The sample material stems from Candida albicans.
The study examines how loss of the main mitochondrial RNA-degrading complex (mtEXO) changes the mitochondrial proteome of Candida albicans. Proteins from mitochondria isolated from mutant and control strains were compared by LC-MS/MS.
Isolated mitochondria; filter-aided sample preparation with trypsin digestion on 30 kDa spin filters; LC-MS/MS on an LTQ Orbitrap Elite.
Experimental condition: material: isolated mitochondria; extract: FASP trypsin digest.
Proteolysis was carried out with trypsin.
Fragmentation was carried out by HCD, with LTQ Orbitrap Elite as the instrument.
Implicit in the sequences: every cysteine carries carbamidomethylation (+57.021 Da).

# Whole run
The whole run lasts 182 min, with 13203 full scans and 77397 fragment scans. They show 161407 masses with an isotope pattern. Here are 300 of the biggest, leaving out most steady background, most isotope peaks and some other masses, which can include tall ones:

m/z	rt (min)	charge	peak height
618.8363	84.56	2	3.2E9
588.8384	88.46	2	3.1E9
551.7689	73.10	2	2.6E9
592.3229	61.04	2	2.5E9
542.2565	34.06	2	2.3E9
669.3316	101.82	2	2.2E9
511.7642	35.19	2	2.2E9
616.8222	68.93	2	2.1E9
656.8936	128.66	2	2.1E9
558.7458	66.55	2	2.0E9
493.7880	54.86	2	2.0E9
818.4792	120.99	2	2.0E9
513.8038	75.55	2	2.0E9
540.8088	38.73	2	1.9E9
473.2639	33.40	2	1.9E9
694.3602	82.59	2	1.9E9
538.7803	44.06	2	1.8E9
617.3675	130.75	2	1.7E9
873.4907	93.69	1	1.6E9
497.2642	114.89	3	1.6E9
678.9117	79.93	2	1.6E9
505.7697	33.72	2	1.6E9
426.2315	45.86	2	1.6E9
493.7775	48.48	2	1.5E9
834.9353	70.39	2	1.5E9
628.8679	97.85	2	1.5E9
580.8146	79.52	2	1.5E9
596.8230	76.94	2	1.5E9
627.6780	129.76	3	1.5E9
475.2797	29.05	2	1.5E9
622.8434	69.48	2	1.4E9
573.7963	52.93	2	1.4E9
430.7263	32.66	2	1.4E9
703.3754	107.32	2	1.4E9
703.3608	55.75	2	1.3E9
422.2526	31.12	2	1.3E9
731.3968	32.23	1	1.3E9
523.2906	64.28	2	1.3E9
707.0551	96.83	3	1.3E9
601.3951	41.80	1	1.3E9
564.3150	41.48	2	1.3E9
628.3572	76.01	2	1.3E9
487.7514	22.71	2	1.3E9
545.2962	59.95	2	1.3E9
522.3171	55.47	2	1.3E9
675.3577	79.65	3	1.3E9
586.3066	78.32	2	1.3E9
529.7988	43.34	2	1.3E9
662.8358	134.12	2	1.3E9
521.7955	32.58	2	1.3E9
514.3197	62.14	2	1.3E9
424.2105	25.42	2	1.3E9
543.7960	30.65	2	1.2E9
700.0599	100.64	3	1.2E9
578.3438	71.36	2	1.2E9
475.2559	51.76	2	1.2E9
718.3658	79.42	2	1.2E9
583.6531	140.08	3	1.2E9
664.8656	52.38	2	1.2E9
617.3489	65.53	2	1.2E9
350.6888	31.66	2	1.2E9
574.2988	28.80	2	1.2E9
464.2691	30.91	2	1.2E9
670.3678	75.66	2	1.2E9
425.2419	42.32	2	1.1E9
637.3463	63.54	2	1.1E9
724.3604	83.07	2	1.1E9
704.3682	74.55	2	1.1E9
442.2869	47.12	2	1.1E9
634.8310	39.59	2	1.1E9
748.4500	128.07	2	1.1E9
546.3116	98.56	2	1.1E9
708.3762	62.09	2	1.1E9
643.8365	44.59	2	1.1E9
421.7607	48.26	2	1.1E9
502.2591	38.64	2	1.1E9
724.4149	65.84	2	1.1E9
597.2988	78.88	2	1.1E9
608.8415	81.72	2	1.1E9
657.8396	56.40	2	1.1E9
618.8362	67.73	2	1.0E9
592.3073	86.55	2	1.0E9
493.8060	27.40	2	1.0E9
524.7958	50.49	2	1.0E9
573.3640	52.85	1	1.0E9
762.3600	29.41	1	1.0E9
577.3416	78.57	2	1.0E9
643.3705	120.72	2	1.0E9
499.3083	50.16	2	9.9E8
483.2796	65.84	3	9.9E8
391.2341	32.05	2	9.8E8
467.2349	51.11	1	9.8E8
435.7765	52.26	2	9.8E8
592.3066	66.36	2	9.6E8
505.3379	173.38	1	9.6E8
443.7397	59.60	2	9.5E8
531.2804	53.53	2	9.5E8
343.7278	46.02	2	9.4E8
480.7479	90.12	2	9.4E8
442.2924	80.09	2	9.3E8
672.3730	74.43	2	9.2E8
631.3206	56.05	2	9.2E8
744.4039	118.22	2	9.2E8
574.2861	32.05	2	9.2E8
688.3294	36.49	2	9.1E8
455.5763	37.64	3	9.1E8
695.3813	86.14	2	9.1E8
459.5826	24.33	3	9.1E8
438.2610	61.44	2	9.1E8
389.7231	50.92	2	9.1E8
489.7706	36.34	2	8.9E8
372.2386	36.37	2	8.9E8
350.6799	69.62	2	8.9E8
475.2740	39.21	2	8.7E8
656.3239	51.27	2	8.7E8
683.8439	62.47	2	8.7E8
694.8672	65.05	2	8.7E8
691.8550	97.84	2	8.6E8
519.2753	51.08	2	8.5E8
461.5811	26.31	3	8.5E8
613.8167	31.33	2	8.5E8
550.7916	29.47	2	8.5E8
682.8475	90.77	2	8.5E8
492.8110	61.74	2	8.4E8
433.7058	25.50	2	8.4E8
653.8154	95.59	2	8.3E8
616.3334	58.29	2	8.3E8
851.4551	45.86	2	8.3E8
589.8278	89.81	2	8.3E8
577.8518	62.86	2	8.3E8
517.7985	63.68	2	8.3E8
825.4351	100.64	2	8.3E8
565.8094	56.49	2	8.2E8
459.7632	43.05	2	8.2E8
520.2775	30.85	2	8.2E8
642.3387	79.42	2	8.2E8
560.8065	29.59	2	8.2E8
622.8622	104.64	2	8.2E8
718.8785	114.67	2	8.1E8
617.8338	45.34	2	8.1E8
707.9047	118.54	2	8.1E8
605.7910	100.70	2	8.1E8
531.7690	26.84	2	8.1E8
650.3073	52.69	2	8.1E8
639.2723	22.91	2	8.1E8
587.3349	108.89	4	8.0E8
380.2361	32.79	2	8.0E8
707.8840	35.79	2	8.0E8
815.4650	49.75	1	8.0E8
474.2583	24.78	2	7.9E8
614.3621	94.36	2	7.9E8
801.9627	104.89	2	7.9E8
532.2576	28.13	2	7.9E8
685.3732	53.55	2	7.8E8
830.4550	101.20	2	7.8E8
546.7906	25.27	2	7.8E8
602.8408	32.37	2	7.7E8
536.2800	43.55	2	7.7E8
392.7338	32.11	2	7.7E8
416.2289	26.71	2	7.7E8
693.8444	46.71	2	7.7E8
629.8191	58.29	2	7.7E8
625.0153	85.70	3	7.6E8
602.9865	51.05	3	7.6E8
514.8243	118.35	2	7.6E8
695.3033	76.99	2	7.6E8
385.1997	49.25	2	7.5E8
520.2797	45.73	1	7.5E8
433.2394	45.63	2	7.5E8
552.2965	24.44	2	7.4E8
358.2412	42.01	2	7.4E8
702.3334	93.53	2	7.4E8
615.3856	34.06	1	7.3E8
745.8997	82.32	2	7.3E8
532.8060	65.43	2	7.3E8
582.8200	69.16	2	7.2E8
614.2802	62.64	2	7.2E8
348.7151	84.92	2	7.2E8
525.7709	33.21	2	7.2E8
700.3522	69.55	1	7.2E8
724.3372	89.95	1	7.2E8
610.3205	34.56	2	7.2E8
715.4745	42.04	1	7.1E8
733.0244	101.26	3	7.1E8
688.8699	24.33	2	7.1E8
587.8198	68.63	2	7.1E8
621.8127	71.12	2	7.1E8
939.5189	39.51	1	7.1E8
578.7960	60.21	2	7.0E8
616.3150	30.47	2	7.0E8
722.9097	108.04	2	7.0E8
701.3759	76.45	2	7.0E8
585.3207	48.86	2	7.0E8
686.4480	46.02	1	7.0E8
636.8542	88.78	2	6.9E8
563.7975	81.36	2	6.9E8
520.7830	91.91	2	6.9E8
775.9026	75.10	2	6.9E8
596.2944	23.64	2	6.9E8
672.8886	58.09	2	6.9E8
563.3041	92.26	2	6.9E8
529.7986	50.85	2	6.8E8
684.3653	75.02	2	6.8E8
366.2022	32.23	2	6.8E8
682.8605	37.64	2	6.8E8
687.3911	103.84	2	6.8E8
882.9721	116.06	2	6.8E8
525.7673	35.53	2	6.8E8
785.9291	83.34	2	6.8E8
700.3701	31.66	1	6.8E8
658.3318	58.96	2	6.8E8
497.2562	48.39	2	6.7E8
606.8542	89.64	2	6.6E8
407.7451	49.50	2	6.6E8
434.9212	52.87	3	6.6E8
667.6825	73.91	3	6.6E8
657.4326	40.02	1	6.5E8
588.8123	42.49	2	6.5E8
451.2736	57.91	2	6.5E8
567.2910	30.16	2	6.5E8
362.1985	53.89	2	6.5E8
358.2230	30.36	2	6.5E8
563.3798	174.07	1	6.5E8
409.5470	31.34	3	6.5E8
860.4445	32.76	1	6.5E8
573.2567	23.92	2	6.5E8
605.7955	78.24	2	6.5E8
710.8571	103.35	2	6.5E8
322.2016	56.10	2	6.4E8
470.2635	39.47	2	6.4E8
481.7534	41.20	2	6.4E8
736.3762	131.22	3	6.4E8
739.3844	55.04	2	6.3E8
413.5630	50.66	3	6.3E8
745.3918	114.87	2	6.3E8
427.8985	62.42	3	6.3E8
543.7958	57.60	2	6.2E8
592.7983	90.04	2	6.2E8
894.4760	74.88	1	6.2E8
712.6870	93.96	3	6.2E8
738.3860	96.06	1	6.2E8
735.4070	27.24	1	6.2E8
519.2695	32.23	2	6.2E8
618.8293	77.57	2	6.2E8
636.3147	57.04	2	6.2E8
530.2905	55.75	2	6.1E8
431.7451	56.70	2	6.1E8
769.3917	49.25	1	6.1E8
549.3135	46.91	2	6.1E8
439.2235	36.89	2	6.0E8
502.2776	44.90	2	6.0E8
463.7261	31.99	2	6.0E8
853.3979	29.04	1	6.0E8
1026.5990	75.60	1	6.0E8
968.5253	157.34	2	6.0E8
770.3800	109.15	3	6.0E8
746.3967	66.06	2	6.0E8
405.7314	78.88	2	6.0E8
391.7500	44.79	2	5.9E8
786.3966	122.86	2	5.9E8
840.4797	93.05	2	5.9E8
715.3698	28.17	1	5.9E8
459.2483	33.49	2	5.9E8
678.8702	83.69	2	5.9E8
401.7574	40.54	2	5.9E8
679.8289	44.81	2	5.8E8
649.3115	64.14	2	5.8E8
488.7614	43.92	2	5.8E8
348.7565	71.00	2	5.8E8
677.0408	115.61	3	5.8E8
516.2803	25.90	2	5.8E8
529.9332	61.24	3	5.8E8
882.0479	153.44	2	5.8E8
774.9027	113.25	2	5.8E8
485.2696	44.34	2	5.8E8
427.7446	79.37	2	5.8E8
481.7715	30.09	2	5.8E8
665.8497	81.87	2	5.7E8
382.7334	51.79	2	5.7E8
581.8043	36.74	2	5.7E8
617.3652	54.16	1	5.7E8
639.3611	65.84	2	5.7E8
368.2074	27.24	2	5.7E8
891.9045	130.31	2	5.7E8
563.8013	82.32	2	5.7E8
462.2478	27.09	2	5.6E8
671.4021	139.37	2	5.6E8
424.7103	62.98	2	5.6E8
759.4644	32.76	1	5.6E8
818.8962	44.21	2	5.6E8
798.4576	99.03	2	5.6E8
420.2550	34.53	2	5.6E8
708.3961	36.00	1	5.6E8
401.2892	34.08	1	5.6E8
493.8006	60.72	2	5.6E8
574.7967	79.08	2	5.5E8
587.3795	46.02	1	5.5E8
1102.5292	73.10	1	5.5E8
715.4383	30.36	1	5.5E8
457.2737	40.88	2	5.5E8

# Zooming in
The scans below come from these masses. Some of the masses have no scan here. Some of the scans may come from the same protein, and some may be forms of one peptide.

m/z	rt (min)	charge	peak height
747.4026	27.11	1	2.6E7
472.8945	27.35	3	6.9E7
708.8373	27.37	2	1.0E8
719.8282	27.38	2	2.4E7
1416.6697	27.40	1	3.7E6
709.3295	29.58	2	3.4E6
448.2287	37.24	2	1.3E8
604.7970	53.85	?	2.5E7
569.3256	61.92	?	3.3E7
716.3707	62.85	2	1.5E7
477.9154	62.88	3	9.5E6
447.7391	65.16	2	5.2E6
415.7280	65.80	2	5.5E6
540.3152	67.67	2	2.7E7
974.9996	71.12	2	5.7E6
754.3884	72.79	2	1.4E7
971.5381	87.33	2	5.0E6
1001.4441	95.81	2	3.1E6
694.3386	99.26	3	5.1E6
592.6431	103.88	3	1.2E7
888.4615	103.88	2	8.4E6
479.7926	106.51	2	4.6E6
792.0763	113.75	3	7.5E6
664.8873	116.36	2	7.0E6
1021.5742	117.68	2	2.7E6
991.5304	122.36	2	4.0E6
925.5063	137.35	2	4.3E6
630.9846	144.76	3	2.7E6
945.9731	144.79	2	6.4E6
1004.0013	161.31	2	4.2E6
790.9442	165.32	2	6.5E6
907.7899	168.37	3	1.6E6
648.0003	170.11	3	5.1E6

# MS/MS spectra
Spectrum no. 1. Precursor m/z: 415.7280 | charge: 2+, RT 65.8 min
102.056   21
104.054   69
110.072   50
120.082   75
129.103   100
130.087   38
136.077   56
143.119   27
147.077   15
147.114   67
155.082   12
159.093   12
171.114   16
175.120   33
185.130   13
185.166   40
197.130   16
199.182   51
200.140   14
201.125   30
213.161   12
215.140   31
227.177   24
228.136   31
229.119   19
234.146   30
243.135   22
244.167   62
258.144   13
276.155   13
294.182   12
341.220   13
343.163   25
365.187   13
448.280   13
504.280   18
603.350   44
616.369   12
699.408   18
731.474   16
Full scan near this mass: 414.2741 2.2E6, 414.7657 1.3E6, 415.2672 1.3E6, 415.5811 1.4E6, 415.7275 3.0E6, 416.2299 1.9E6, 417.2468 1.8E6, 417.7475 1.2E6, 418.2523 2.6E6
Matches:
- MDLNLPK | 0.90
Source protein: Lysophosphatidylcholine acyltransferase domain protein (TAZ1, A0A8H6BTE3)
Fragment annotation: y1 +K = 147.114; y2 +P = 244.167; y6 = 699.408; y1-18 = 129.103; y1-17 = 130.087; int(LNL) = 341.220; int(DLN) = 343.163; immonium M = 104.054

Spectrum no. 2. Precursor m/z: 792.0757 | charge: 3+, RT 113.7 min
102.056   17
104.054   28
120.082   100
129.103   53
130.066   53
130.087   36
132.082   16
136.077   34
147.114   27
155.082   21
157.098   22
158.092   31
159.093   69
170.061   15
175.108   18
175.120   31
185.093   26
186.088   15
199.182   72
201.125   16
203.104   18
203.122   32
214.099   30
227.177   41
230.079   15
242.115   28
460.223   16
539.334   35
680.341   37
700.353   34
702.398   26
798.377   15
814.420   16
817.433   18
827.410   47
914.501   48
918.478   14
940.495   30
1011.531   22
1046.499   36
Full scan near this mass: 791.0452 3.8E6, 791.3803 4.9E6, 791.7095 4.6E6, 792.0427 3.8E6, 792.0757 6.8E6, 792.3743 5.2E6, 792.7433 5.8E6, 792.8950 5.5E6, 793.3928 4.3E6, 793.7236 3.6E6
Matches:
- ILSPDDTLDLEFTPGIKDEQK | 0.60
Source protein: a variant or close relative of Lysophosphatidylcholine acyltransferase domain protein (TAZ1, A0A8H6BTE3), if the peptide is right
Fragment annotation: y1 +K = 147.114; y7 = 817.433; y8 +P = 914.501; b2 +IL = 227.177; y1-18 = 129.103; y1-17 = 130.087; a2 = 199.182; immonium E = 102.056; immonium F = 120.082
Probably mixed in: NAPGSFALFGGNSFAK, charge 2, m/z 792.90; its peaks: b2 = 186.088; y7 = 680.341; y8 = 827.410; y9 = 940.495; y10 = 1011.531

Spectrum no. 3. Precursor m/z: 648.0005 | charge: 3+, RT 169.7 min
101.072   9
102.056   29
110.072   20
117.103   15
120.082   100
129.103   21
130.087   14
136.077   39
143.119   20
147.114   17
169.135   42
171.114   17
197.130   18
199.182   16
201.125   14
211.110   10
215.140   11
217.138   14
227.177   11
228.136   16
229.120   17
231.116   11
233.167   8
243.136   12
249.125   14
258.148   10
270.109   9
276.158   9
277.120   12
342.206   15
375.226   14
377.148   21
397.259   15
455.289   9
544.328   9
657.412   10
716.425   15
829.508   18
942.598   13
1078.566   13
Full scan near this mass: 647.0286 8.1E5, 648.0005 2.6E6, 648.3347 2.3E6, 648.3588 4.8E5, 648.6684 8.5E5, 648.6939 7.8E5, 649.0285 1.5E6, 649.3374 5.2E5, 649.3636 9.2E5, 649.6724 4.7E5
Matches:
- VQFNDFIEEYLFHLK | 0.90
Source protein: Lysophosphatidylcholine acyltransferase domain protein (TAZ1, A0A8H6BTE3)
Fragment annotation: y1 +K = 147.114; y3 +HL = 397.259; y4 +F = 544.328; y5 +L = 657.412; y8 +EEY = 1078.566; b2 +VQ = 228.136; y1-18 = 129.103; y1-17 = 130.087; b2-17 = 211.110; int(FND) = 377.148; immonium Q = 101.072; immonium E = 102.056; immonium H = 110.072; immonium F = 120.082; immonium Y = 136.077
Probably mixed in: EFLDATEPVLLEVIVEK, charge 3, m/z 648.69; its peaks: y2 = 276.158; b2 = 277.120; y3 = 375.226; y6 = 716.425; y7 = 829.508; y8 = 942.598

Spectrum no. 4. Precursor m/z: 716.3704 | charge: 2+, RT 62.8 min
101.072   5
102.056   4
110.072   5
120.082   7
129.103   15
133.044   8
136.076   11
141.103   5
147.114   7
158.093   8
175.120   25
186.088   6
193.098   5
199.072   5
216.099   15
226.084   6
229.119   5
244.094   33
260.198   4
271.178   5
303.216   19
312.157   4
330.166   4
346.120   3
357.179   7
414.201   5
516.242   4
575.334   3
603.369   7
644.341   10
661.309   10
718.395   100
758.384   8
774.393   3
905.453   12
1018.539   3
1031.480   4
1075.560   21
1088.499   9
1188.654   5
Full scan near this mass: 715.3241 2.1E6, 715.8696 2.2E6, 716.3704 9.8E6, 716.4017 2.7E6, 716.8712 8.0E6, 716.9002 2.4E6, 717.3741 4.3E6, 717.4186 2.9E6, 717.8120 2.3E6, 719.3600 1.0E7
Matches:
- NEIGLFNPEDKR | 0.99
Source protein: Lysophosphatidylcholine acyltransferase domain protein (TAZ1, A0A8H6BTE3)
Fragment annotation: y1 +R = 175.120; y2 +K = 303.216; y5 +PED = 644.341; y6 +N = 758.384; y7 +F = 905.453; y8 +L = 1018.539; y9 +G = 1075.560; y10 +I = 1188.654; b2 +NE = 244.094; b3 +I = 357.179; b4 +G = 414.201; y1-17 = 158.093; b2-18 = 226.084; a2 = 216.099; immonium E = 102.056; immonium F = 120.082

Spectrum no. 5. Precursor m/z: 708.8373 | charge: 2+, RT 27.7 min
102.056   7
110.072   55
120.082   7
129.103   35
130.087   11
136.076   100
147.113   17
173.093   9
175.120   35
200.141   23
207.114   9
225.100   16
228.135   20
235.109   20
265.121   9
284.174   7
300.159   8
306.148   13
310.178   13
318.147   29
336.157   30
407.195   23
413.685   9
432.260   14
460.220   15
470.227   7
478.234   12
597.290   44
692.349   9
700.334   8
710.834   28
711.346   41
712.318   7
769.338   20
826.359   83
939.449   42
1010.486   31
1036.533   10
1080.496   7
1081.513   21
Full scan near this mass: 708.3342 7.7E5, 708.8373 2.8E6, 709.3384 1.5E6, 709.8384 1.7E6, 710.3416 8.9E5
Matches:
- ATYAALGGDGHNNR | 0.99
Source protein: Uncharacterized protein (CAALFM_C501420WA, A0A1D8PN67)
Fragment annotation: y1 +R = 175.120; y5 = 597.290; y6 +D = 712.318; y7 +G = 769.338; y8 +G = 826.359; y8^2+ = 413.685; y9 +L = 939.449; y9^2+ = 470.227; y10 +A = 1010.486; y11 +A = 1081.513; b2 +AT = 173.093; b3 +Y = 336.157; b4 +A = 407.195; b5 +A = 478.234; b3-18 = 318.147; b5-18 = 460.220; precursor-17^2+ = 700.334; int(YA-28) = 207.114; int(LGG) = 228.135; int(YA) = 235.109; int(TY) = 265.121; int(YAA) = 306.148; immonium H = 110.072; immonium Y = 136.076

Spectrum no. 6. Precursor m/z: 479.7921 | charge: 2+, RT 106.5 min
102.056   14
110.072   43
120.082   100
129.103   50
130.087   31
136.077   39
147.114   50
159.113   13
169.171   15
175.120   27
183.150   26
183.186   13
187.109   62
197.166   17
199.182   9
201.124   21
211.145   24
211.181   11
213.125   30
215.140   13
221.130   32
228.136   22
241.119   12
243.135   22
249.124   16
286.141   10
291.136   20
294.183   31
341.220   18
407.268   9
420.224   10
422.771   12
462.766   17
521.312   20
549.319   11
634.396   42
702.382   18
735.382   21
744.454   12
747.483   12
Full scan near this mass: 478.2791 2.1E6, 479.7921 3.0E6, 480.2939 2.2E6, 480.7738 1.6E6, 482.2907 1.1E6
Matches:
- NPLINIFK | 0.99
Source protein: Protein SYM1 (CAALFM_C206440CA, Q59Q42)
Fragment annotation: y1 +K = 147.114; y2 +F = 294.183; y3 +I = 407.268; y4 +N = 521.312; y5 +I = 634.396; y6 +L = 747.483; y7^2+ +P = 422.771; y1-18 = 129.103; y1-17 = 130.087; int(LIN) = 341.220; immonium F = 120.082

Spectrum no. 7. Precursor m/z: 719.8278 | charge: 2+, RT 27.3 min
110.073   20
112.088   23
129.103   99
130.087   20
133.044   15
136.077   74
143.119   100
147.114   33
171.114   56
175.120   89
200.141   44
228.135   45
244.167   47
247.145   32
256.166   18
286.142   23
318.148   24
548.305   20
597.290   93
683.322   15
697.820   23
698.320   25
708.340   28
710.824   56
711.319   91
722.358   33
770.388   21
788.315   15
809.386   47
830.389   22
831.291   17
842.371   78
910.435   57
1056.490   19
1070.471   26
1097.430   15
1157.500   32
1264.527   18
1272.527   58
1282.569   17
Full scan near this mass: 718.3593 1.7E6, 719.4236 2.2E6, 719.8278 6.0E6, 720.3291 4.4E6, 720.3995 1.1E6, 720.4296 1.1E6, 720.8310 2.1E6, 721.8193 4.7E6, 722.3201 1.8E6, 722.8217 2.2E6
Matches: no peptide assigned

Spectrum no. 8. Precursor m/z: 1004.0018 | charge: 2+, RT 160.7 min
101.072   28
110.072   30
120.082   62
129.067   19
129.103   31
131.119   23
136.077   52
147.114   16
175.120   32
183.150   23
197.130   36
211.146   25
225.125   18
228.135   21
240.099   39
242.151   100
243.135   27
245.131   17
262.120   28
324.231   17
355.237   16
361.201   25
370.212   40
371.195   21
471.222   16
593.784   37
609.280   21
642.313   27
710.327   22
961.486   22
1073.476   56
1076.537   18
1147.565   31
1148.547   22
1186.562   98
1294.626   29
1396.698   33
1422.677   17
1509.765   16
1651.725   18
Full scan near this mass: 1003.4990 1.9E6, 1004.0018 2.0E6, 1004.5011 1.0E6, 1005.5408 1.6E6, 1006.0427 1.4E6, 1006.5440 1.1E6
Matches:
- IQINDQFADEMLQVWR picked at isotope +1 | 0.98
Source protein: Phosphopantothenate--cysteine ligase (CAALFM_C305760WA, A0A1D8PKB0)
Fragment annotation: y1 +R = 175.120; y2 +W = 361.201; y7 = 961.486; y8 +D = 1076.537; y9 +A = 1147.565; y10 +F = 1294.626; y11 +Q = 1422.677; b2 +IQ = 242.151; b3 +I = 355.237; b2-17 = 225.125; int(QIND) = 471.222; immonium Q = 101.072; immonium F = 120.082

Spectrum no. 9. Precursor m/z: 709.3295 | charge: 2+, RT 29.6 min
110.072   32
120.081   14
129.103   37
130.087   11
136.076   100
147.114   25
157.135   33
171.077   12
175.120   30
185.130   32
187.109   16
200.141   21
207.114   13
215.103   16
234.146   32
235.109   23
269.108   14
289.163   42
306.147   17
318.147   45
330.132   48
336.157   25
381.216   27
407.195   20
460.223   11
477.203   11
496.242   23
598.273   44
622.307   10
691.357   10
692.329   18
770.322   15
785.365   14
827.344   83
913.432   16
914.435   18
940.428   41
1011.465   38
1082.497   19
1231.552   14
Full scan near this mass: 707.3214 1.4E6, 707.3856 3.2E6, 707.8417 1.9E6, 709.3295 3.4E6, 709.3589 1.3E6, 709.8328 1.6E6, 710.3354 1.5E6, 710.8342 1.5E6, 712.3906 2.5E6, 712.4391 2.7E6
Against scan 5, this peptide measures about 0.98 Da heavier. Shared peaks include that scan's b3, b4 and y1. Moved by the same mass: scan 5's y5 to 598.273, y7 to 770.322, y8 to 827.344, y9 to 940.428, y10 to 1011.465.
Matches:
- ATYAALGGDGHN(+0.98)NR | 0.95
Source protein: Uncharacterized protein (CAALFM_C501420WA, A0A1D8PN67)
Fragment annotation: y1 +R = 175.120; y2 +N = 289.163; y5 +GHN(+0.98) = 598.273; y7 +GD = 770.322; y8 +G = 827.344; y9 +L = 940.428; y10 +A = 1011.465; y11 +A = 1082.497; b3 +ATY = 336.157; b4 +A = 407.195; b3-18 = 318.147; b5-18 = 460.223; int(AL-28) = 157.135; int(AL) = 185.130; int(YA-28) = 207.114; int(YA) = 235.109; int(YAA) = 306.147; immonium H = 110.072; immonium Y = 136.076

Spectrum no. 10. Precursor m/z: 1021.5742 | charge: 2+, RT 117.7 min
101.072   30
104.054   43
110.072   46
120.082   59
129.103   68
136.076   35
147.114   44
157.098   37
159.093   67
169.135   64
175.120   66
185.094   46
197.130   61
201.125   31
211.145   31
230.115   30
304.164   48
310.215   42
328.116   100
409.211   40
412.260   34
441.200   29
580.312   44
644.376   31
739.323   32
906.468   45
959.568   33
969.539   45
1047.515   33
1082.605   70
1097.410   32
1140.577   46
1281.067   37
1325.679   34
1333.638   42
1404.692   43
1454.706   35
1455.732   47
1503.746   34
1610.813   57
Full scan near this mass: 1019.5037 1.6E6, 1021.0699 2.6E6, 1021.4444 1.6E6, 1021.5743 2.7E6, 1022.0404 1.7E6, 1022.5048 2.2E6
Matches:
- VIQALMTSNISPTAPILDR picked at isotope +2 | 0.60
Source protein: Lysophosphatidylcholine acyltransferase domain protein (TAZ1, A0A8H6BTE3), if the peptide is right
Fragment annotation: y1 +R = 175.120; y9 = 969.539; y10 +I = 1082.605; b4 = 412.260; immonium Q = 101.072; immonium M = 104.054

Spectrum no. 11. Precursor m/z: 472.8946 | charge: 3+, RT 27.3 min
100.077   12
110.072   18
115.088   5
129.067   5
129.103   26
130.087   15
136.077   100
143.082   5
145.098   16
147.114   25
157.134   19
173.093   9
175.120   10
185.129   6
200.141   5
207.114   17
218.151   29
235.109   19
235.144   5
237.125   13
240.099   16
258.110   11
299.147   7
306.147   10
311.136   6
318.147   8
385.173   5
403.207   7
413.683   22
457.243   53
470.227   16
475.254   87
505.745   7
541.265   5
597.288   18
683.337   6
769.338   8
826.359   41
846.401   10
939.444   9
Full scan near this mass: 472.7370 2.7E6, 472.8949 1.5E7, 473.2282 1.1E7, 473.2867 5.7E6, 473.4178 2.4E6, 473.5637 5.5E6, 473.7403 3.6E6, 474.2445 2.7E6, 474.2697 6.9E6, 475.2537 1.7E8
The same neutral mass as scan 5, in a different charge state and at about the same time. The peaks in common include that scan's b2, y1, y5, y7, y8, y8^2+, y9 and y9^2+.
Matches:
- ATYAALGGDGHNNR | 0.99
Source protein: Uncharacterized protein (CAALFM_C501420WA, A0A1D8PN67)
Fragment annotation: y1 +R = 175.120; y3 +NN = 403.207; y5 +GH = 597.288; y5^2+ = 299.147; y7 +GD = 769.338; y7^2+ = 385.173; y8 +G = 826.359; y8^2+ = 413.683; y9 +L = 939.444; y9^2+ = 470.227; y10^2+ +A = 505.745; y11^2+ +A = 541.265; b2 +AT = 173.093; b3-18 = 318.147; a2 = 145.098; int(AA-28) = 115.088; int(AA) = 143.082; int(AL-28) = 157.134; int(AL) = 185.129; int(YA-28) = 207.114; int(YA) = 235.109; int(YAA) = 306.147; immonium H = 110.072; immonium Y = 136.077

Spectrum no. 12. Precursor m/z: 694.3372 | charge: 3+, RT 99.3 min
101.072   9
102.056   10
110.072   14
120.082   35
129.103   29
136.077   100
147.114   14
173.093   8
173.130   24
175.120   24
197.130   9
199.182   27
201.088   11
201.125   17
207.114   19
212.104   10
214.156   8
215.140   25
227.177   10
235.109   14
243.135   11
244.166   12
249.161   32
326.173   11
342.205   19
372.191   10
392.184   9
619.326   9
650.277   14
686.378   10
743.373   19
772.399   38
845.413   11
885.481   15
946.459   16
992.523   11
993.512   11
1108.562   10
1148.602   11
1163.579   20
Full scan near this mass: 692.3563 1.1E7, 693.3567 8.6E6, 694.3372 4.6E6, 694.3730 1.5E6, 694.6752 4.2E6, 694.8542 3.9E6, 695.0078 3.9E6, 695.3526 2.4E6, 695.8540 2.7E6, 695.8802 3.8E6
Matches:
- VQHIYNEVATYLSGDTDR | 0.60
Source protein: Lysophosphatidylcholine acyltransferase domain protein (TAZ1, A0A8H6BTE3), if the peptide is right
Fragment annotation: y1 +R = 175.120; y6 = 650.277; immonium Q = 101.072; immonium E = 102.056; immonium H = 110.072; immonium Y = 136.077

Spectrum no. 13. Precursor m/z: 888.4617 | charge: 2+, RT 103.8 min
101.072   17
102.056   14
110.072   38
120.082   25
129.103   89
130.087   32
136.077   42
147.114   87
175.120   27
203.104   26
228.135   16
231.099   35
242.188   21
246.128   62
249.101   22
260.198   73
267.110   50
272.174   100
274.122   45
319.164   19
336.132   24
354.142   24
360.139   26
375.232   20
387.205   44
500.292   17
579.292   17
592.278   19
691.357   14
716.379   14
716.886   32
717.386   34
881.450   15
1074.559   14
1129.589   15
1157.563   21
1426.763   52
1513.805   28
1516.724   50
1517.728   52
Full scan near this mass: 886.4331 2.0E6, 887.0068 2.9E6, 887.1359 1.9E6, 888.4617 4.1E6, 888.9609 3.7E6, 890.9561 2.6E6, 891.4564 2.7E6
Matches:
- CIETSRPIAEMLDLK | 0.90
Source protein: Transcription factor TFIIIC subunit (CAALFM_C701650WA, A0A1D8PQW6)
Fragment annotation: y1 +K = 147.114; y2 +L = 260.198; y3 +D = 375.232; b2 +CI = 274.122; b10 = 1157.563; b10^2+ = 579.292; b13 +MLD = 1516.724; y1-18 = 129.103; y1-17 = 130.087; y2-18 = 242.188; a2 = 246.128; immonium E = 102.056; b13 isotope = 1517.728

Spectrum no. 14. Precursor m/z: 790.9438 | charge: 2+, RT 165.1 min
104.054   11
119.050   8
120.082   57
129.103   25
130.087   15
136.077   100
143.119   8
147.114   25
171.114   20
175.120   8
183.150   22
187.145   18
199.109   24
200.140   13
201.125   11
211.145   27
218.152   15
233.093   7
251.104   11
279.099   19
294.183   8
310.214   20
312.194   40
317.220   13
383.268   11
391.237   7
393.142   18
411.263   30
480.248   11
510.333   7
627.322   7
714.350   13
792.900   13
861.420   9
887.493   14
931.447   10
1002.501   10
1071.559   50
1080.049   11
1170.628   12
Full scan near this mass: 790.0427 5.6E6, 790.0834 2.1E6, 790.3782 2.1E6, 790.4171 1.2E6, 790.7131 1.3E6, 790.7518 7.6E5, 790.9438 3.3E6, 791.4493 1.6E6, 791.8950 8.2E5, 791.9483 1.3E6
Matches:
- TPIVVPLFSFGFEK | 0.99
Source protein: Lysophosphatidylcholine acyltransferase domain protein (TAZ1, A0A8H6BTE3)
Fragment annotation: y1 +K = 147.114; y4 +GFE = 480.248; y5 +F = 627.322; y6 +S = 714.350; y7 +F = 861.420; y9 +PL = 1071.559; y10 +V = 1170.628; b2 +TP = 199.109; b3 +I = 312.194; b4 +V = 411.263; b5 +V = 510.333; y1-18 = 129.103; y1-17 = 130.087; b3-18 = 294.183; a2 = 171.114; a4 = 383.268; int(PI-28) = 183.150; int(PI) = 211.145; int(PIV) = 310.214; immonium F = 120.082

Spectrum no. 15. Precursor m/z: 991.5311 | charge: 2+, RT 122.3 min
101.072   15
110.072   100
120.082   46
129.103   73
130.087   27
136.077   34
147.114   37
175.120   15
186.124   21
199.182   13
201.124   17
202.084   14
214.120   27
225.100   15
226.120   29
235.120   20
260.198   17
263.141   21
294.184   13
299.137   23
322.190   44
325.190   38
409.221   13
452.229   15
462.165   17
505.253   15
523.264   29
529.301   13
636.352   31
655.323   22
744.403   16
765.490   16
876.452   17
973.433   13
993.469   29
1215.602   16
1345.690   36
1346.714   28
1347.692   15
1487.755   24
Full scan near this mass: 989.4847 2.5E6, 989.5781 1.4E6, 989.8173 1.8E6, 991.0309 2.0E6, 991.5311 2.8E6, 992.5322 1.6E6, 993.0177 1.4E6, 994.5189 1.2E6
Matches:
- LAHSNLPDQELFDQLIK picked at isotope +1 | 0.90
Source protein: Lysophosphatidylcholine acyltransferase domain protein (TAZ1, A0A8H6BTE3)
Fragment annotation: y1 +K = 147.114; y2 +I = 260.198; b3 +LAH = 322.190; b4 +S = 409.221; b5 +N = 523.264; b6 +L = 636.352; y1-18 = 129.103; y1-17 = 130.087; b5-18 = 505.253; int(SN) = 202.084; int(HS) = 225.100; int(NLP) = 325.190; int(HSNL) = 452.229; immonium Q = 101.072; immonium H = 110.072; immonium F = 120.082

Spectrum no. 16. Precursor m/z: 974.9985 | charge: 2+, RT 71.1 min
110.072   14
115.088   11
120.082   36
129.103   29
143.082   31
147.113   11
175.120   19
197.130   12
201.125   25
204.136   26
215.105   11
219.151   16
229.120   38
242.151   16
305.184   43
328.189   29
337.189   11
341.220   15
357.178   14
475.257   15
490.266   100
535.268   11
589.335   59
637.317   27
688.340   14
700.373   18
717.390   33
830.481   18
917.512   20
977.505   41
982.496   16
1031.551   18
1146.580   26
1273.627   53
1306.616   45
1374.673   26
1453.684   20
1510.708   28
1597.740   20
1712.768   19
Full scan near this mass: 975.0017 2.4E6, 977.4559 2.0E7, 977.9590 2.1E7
Matches:
- EVVFVTPGHHQENWIR picked at isotope +1 | 0.90
Source protein: Phosphopantothenate--cysteine ligase (CAALFM_C305760WA, A0A1D8PKB0)
Fragment annotation: y1 +R = 175.120; y7 = 982.496; y10 +PGH = 1273.627; y10^2+ = 637.317; y11 +T = 1374.673; b2 +EV = 229.120; b3 +V = 328.189; b4 +F = 475.257; a2 = 201.125; immonium H = 110.072; immonium F = 120.082

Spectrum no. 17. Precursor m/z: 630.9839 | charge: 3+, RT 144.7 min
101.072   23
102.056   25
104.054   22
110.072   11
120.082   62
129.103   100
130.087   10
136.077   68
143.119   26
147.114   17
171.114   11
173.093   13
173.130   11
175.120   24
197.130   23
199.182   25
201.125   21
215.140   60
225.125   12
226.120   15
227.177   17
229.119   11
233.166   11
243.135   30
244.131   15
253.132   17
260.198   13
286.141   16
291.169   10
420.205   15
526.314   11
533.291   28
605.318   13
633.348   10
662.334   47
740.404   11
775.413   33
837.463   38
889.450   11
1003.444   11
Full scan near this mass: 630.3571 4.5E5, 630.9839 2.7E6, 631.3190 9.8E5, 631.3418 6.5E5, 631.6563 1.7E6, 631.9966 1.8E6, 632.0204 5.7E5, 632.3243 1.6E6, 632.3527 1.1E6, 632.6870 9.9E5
Matches:
- ILQEDMTGDIIELMNR | 0.90
Source protein: Lysophosphatidylcholine acyltransferase domain protein (TAZ1, A0A8H6BTE3)
Fragment annotation: y1 +R = 175.120; y3 +MN = 420.205; y4 +L = 533.291; y5 +E = 662.334; y6 +I = 775.413; b2 +IL = 227.177; b9 = 1003.444; a2 = 199.182; int(GDI) = 286.141; immonium Q = 101.072; immonium E = 102.056; immonium M = 104.054

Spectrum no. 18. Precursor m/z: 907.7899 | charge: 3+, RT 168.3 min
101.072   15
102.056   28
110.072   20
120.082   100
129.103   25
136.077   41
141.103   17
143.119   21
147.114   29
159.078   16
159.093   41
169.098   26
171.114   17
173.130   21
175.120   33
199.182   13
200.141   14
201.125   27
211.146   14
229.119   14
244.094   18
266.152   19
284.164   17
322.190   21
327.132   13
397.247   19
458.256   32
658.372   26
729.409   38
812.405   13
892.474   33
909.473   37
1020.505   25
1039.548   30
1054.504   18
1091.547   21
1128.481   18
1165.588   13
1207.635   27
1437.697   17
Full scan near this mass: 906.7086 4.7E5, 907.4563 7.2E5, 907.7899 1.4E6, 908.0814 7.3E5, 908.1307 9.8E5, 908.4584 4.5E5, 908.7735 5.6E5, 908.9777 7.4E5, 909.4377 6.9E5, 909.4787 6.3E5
Matches:
- GLLTVMNHMSVVDDPAFYASLPWR picked at isotope +2 | 0.90
Source protein: Lysophosphatidylcholine acyltransferase domain protein (TAZ1, A0A8H6BTE3)
Fragment annotation: y1 +R = 175.120; y3 +PW = 458.256; y5 +SL = 658.372; y7 +YA = 892.474; y8 +F = 1039.548; y10 +PA = 1207.635; y12 +DD = 1437.697; b2 +GL = 171.114; b7 = 729.409; b11-18 = 1165.588; a2 = 143.119; int(PA-28) = 141.103; int(AS) = 159.078; int(PA) = 169.098; int(TV-28) = 173.130; int(TV) = 201.125; int(LP) = 211.146; immonium H = 110.072; immonium F = 120.082; immonium Y = 136.077; immonium W = 159.093

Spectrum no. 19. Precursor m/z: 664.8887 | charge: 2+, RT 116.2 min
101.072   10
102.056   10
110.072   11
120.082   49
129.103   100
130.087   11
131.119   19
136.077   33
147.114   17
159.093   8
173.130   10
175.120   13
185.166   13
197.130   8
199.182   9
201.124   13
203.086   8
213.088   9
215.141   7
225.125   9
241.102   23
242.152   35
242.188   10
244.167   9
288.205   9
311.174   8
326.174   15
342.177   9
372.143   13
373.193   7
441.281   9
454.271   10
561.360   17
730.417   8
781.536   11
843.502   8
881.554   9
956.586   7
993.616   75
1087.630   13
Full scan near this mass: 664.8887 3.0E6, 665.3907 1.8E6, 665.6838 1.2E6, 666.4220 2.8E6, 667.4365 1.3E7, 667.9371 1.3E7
Matches:
- IQMLLNNLIEK | 0.99
Source protein: Lysophosphatidylcholine acyltransferase domain protein (TAZ1, A0A8H6BTE3)
Fragment annotation: y1 +K = 147.114; y6 = 730.417; y7 +L = 843.502; y8 +L = 956.586; y9 +M = 1087.630; b2 +IQ = 242.152; b3 +M = 373.193; y1-18 = 129.103; y1-17 = 130.087; b2-17 = 225.125; immonium Q = 101.072; immonium E = 102.056

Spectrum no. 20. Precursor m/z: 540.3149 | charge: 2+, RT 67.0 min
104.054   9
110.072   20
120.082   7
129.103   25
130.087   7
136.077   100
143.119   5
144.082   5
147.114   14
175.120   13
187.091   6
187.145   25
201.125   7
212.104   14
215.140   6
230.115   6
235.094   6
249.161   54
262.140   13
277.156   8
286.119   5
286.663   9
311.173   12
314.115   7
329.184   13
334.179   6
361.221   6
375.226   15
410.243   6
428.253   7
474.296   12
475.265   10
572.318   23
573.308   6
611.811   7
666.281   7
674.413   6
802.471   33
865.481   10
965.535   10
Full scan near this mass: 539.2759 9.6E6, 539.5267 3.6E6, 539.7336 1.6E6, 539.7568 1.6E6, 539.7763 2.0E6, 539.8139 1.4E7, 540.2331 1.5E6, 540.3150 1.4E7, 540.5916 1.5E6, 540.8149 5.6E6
Matches:
- LYGATVVLDK picked at isotope +1 | 0.90
Source protein: Acyl-coenzyme A oxidase (POX1-3, Q5AJD9)
Fragment annotation: y1 +K = 147.114; y2 +D = 262.140; y3 +L = 375.226; y4 +V = 474.296; y6 +TV = 674.413; y8 +GA = 802.471; y9 +Y = 965.535; b2 +LY = 277.156; b3 +G = 334.179; y1-18 = 129.103; y1-17 = 130.087; a2 = 249.161; int(TV) = 201.125; int(GAT-18) = 212.104; int(GAT) = 230.115; int(GATV) = 329.184; immonium Y = 136.077

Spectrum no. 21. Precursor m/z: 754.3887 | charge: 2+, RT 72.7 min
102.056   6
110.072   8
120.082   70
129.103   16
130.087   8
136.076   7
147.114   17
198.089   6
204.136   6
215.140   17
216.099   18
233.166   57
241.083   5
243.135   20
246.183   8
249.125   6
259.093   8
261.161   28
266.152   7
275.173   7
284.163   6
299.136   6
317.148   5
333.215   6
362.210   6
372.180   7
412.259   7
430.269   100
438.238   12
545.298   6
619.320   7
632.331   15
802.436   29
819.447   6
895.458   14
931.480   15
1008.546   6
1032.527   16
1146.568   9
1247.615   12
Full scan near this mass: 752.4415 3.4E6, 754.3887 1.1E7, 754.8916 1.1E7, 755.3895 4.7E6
Matches:
- LFTNTEGLSDPSVK | 0.99
Source protein: Lysophosphatidylcholine acyltransferase domain protein (TAZ1, A0A8H6BTE3)
Fragment annotation: y1 +K = 147.114; y2 +V = 246.183; y3 +S = 333.215; y4 +P = 430.269; y5 +D = 545.298; y6 +S = 632.331; y8 +GL = 802.436; y9 +E = 931.480; y10 +T = 1032.527; y11 +N = 1146.568; y12 +T = 1247.615; b2 +LF = 261.161; b3 +T = 362.210; y1-18 = 129.103; y1-17 = 130.087; y4-18 = 412.259; a2 = 233.166; int(TN-18) = 198.089; int(TN) = 216.099; int(FT) = 249.125; int(PSV-18) = 266.152; int(PSV) = 284.163; int(TNT-18) = 299.136; int(TNT) = 317.148; immonium E = 102.056; immonium F = 120.082
Probably mixed in: IEEELGSEAIYAGK, charge 2, m/z 754.88; its peaks: y2 = 204.136; b2 = 243.135; y3 = 275.173; b3 = 372.180; y4 = 438.238; y9 = 895.458; y10 = 1008.546

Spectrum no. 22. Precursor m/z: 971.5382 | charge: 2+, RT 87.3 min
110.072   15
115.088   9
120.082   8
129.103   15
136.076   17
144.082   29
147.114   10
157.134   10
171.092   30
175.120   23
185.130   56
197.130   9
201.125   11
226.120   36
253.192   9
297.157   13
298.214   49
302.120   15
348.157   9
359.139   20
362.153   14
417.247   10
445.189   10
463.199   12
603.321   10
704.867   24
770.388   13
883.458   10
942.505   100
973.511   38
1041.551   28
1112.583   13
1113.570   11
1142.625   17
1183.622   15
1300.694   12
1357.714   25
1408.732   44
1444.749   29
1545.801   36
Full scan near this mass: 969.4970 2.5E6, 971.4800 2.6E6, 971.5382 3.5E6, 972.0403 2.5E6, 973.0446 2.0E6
Matches:
- IALVTSGGTTVPLENNTVR | 0.99
Source protein: Phosphopantothenate--cysteine ligase (CAALFM_C305760WA, A0A1D8PKB0)
Fragment annotation: y1 +R = 175.120; y5 = 603.321; y8 +PLE = 942.505; y10 +TV = 1142.625; y12 +GT = 1300.694; y13 +G = 1357.714; y14 +S = 1444.749; y15 +T = 1545.801; b2 +IA = 185.130; b3 +L = 298.214; a2 = 157.134; int(VP) = 197.130; int(VT) = 201.125

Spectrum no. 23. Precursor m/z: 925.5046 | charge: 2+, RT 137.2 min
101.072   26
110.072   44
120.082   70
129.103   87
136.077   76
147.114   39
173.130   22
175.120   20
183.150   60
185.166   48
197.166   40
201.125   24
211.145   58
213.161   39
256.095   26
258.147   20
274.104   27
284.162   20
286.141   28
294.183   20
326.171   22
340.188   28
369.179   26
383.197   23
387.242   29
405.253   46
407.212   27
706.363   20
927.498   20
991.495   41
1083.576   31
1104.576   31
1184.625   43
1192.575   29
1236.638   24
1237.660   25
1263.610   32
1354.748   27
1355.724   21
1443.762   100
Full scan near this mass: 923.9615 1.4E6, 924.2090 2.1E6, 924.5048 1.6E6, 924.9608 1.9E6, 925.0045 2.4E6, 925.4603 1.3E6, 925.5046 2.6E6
Matches:
- LPTTTVIQLIDYTQDK picked at isotope +1 | 0.30
Source protein: Lysophosphatidylcholine acyltransferase domain protein (TAZ1, A0A8H6BTE3), if the peptide is right
Fragment annotation: y1 +K = 147.114; y10 = 1236.638; b2 +LP = 211.145; y1-18 = 129.103; b3-18 = 294.183; a2 = 183.150; immonium Q = 101.072; immonium Y = 136.077

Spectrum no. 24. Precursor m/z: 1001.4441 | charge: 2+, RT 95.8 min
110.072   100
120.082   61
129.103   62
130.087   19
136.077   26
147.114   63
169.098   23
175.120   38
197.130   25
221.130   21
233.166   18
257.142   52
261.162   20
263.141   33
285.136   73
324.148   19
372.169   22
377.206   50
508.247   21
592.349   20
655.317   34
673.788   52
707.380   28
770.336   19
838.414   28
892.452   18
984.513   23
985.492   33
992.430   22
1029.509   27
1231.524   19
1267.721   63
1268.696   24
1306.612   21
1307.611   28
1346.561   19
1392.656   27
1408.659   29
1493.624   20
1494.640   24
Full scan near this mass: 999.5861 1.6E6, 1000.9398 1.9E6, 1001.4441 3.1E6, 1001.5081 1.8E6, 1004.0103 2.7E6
Matches:
- HFSHSTNCFLDFMTEK picked at isotope +1 | 0.90
Source protein: Phosphopantothenate--cysteine ligase (CAALFM_C305760WA, A0A1D8PKB0)
Fragment annotation: y1 +K = 147.114; y3 +TE = 377.206; y4 +M = 508.247; y5 +F = 655.317; y6 +D = 770.336; b2 +HF = 285.136; b3 +S = 372.169; b11 = 1346.561; b11^2+ = 673.788; b12 +F = 1493.624; y1-18 = 129.103; y1-17 = 130.087; a2 = 257.142; precursor-17^2+ = 992.430; int(FL-28) = 233.166; int(FL) = 261.162; immonium H = 110.072; immonium F = 120.082

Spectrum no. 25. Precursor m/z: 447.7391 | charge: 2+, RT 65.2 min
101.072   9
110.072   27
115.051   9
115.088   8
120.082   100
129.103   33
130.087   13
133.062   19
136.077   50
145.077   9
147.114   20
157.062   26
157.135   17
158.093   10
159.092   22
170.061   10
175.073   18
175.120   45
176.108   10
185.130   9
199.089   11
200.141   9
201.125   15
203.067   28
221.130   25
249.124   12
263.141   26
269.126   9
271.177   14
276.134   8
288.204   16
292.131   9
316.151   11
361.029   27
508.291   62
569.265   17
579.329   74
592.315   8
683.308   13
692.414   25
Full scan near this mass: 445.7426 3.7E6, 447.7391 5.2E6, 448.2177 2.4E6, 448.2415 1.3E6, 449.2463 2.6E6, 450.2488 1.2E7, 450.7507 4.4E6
Matches:
- SDLAGYLR | 0.99
Source protein: Lysophosphatidylcholine acyltransferase domain protein (TAZ1, A0A8H6BTE3)
Fragment annotation: y1 +R = 175.120; y2 +L = 288.204; y4 +GY = 508.291; y5 +A = 579.329; y6 +L = 692.414; b2 +SD = 203.067; b3 +L = 316.151; y1-17 = 158.093; y2-17 = 271.177; a2 = 175.073; int(AGY) = 292.131; immonium Y = 136.077

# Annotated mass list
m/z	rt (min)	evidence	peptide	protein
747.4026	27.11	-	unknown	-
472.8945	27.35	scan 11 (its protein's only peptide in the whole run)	ATYAALGGDGHNNR	Uncharacterized protein (A0A1D8PN67) (rests on one peptide)
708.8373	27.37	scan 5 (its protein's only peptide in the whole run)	ATYAALGGDGHNNR	Uncharacterized protein (A0A1D8PN67) (rests on one peptide)
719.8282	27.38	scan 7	unknown	-
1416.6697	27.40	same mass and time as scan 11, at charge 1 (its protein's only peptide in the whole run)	ATYAALGGDGHNNR	Uncharacterized protein (A0A1D8PN67) (rests on one peptide)
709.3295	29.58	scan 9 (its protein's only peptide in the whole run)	ATYAALGGDGHN(+0.98)NR	Uncharacterized protein (A0A1D8PN67) (rests on one peptide)
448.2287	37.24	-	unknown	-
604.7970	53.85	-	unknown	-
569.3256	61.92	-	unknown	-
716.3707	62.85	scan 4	NEIGLFNPEDKR	TAZ1
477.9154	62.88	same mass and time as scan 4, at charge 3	NEIGLFNPEDKR	TAZ1
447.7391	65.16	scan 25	SDLAGYLR	TAZ1
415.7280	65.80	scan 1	MDLNLPK	TAZ1
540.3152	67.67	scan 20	LYGATVVLDK picked at isotope +1	POX1-3
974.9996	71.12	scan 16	EVVFVTPGHHQENWIR picked at isotope +1	Phosphopantothenate--cysteine ligase (A0A1D8PKB0)
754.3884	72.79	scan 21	LFTNTEGLSDPSVK	TAZ1
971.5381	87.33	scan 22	IALVTSGGTTVPLENNTVR	Phosphopantothenate--cysteine ligase (A0A1D8PKB0)
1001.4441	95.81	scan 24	HFSHSTNCFLDFMTEK picked at isotope +1	Phosphopantothenate--cysteine ligase (A0A1D8PKB0)
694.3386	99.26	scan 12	VQHIYNEVATYLSGDTDR (uncertain)	TAZ1, if the peptide is right
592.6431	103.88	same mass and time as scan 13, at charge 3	CIETSRPIAEMLDLK	Transcription factor TFIIIC subunit (A0A1D8PQW6)
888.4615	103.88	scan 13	CIETSRPIAEMLDLK	Transcription factor TFIIIC subunit (A0A1D8PQW6)
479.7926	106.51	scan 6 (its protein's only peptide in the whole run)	NPLINIFK	Protein SYM1 (Q59Q42) (rests on one peptide)
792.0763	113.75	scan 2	ILSPDDTLDLEFTPGIKDEQK (uncertain)	a variant or close relative of TAZ1, if the peptide is right
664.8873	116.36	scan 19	IQMLLNNLIEK	TAZ1
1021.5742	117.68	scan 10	VIQALMTSNISPTAPILDR picked at isotope +2 (uncertain)	TAZ1, if the peptide is right
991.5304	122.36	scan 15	LAHSNLPDQELFDQLIK picked at isotope +1	TAZ1
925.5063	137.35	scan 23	LPTTTVIQLIDYTQDK picked at isotope +1 (only a guess)	TAZ1, if the peptide is right
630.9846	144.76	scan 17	ILQEDMTGDIIELMNR	TAZ1
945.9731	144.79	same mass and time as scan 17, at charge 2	ILQEDMTGDIIELMNR	TAZ1
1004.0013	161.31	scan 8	IQINDQFADEMLQVWR picked at isotope +1	Phosphopantothenate--cysteine ligase (A0A1D8PKB0)
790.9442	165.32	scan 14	TPIVVPLFSFGFEK	TAZ1
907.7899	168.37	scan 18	GLLTVMNHMSVVDDPAFYASLPWR picked at isotope +2	TAZ1
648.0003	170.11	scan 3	VQFNDFIEEYLFHLK	TAZ1

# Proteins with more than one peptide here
- Scans 1, 3, 4, 14, 15, 17, 18, 19, 21 and 25: 10 peptides of Lysophosphatidylcholine acyltransferase domain protein (TAZ1, A0A8H6BTE3). These scans cover residues 195-218, 343-356, 430-437, 445-456, 465-478, 664-678, 733-743, 849-865, 998-1013 and 1100-1106 of its 1286 residues. Scans 2, 10, 12 and 23 may belong here too.
- Scans 8, 16, 22 and 24: 4 peptides of Phosphopantothenate--cysteine ligase (CAALFM_C305760WA, A0A1D8PKB0). These scans cover residues 70-88, 128-143, 147-162 and 298-313 of its 348 residues.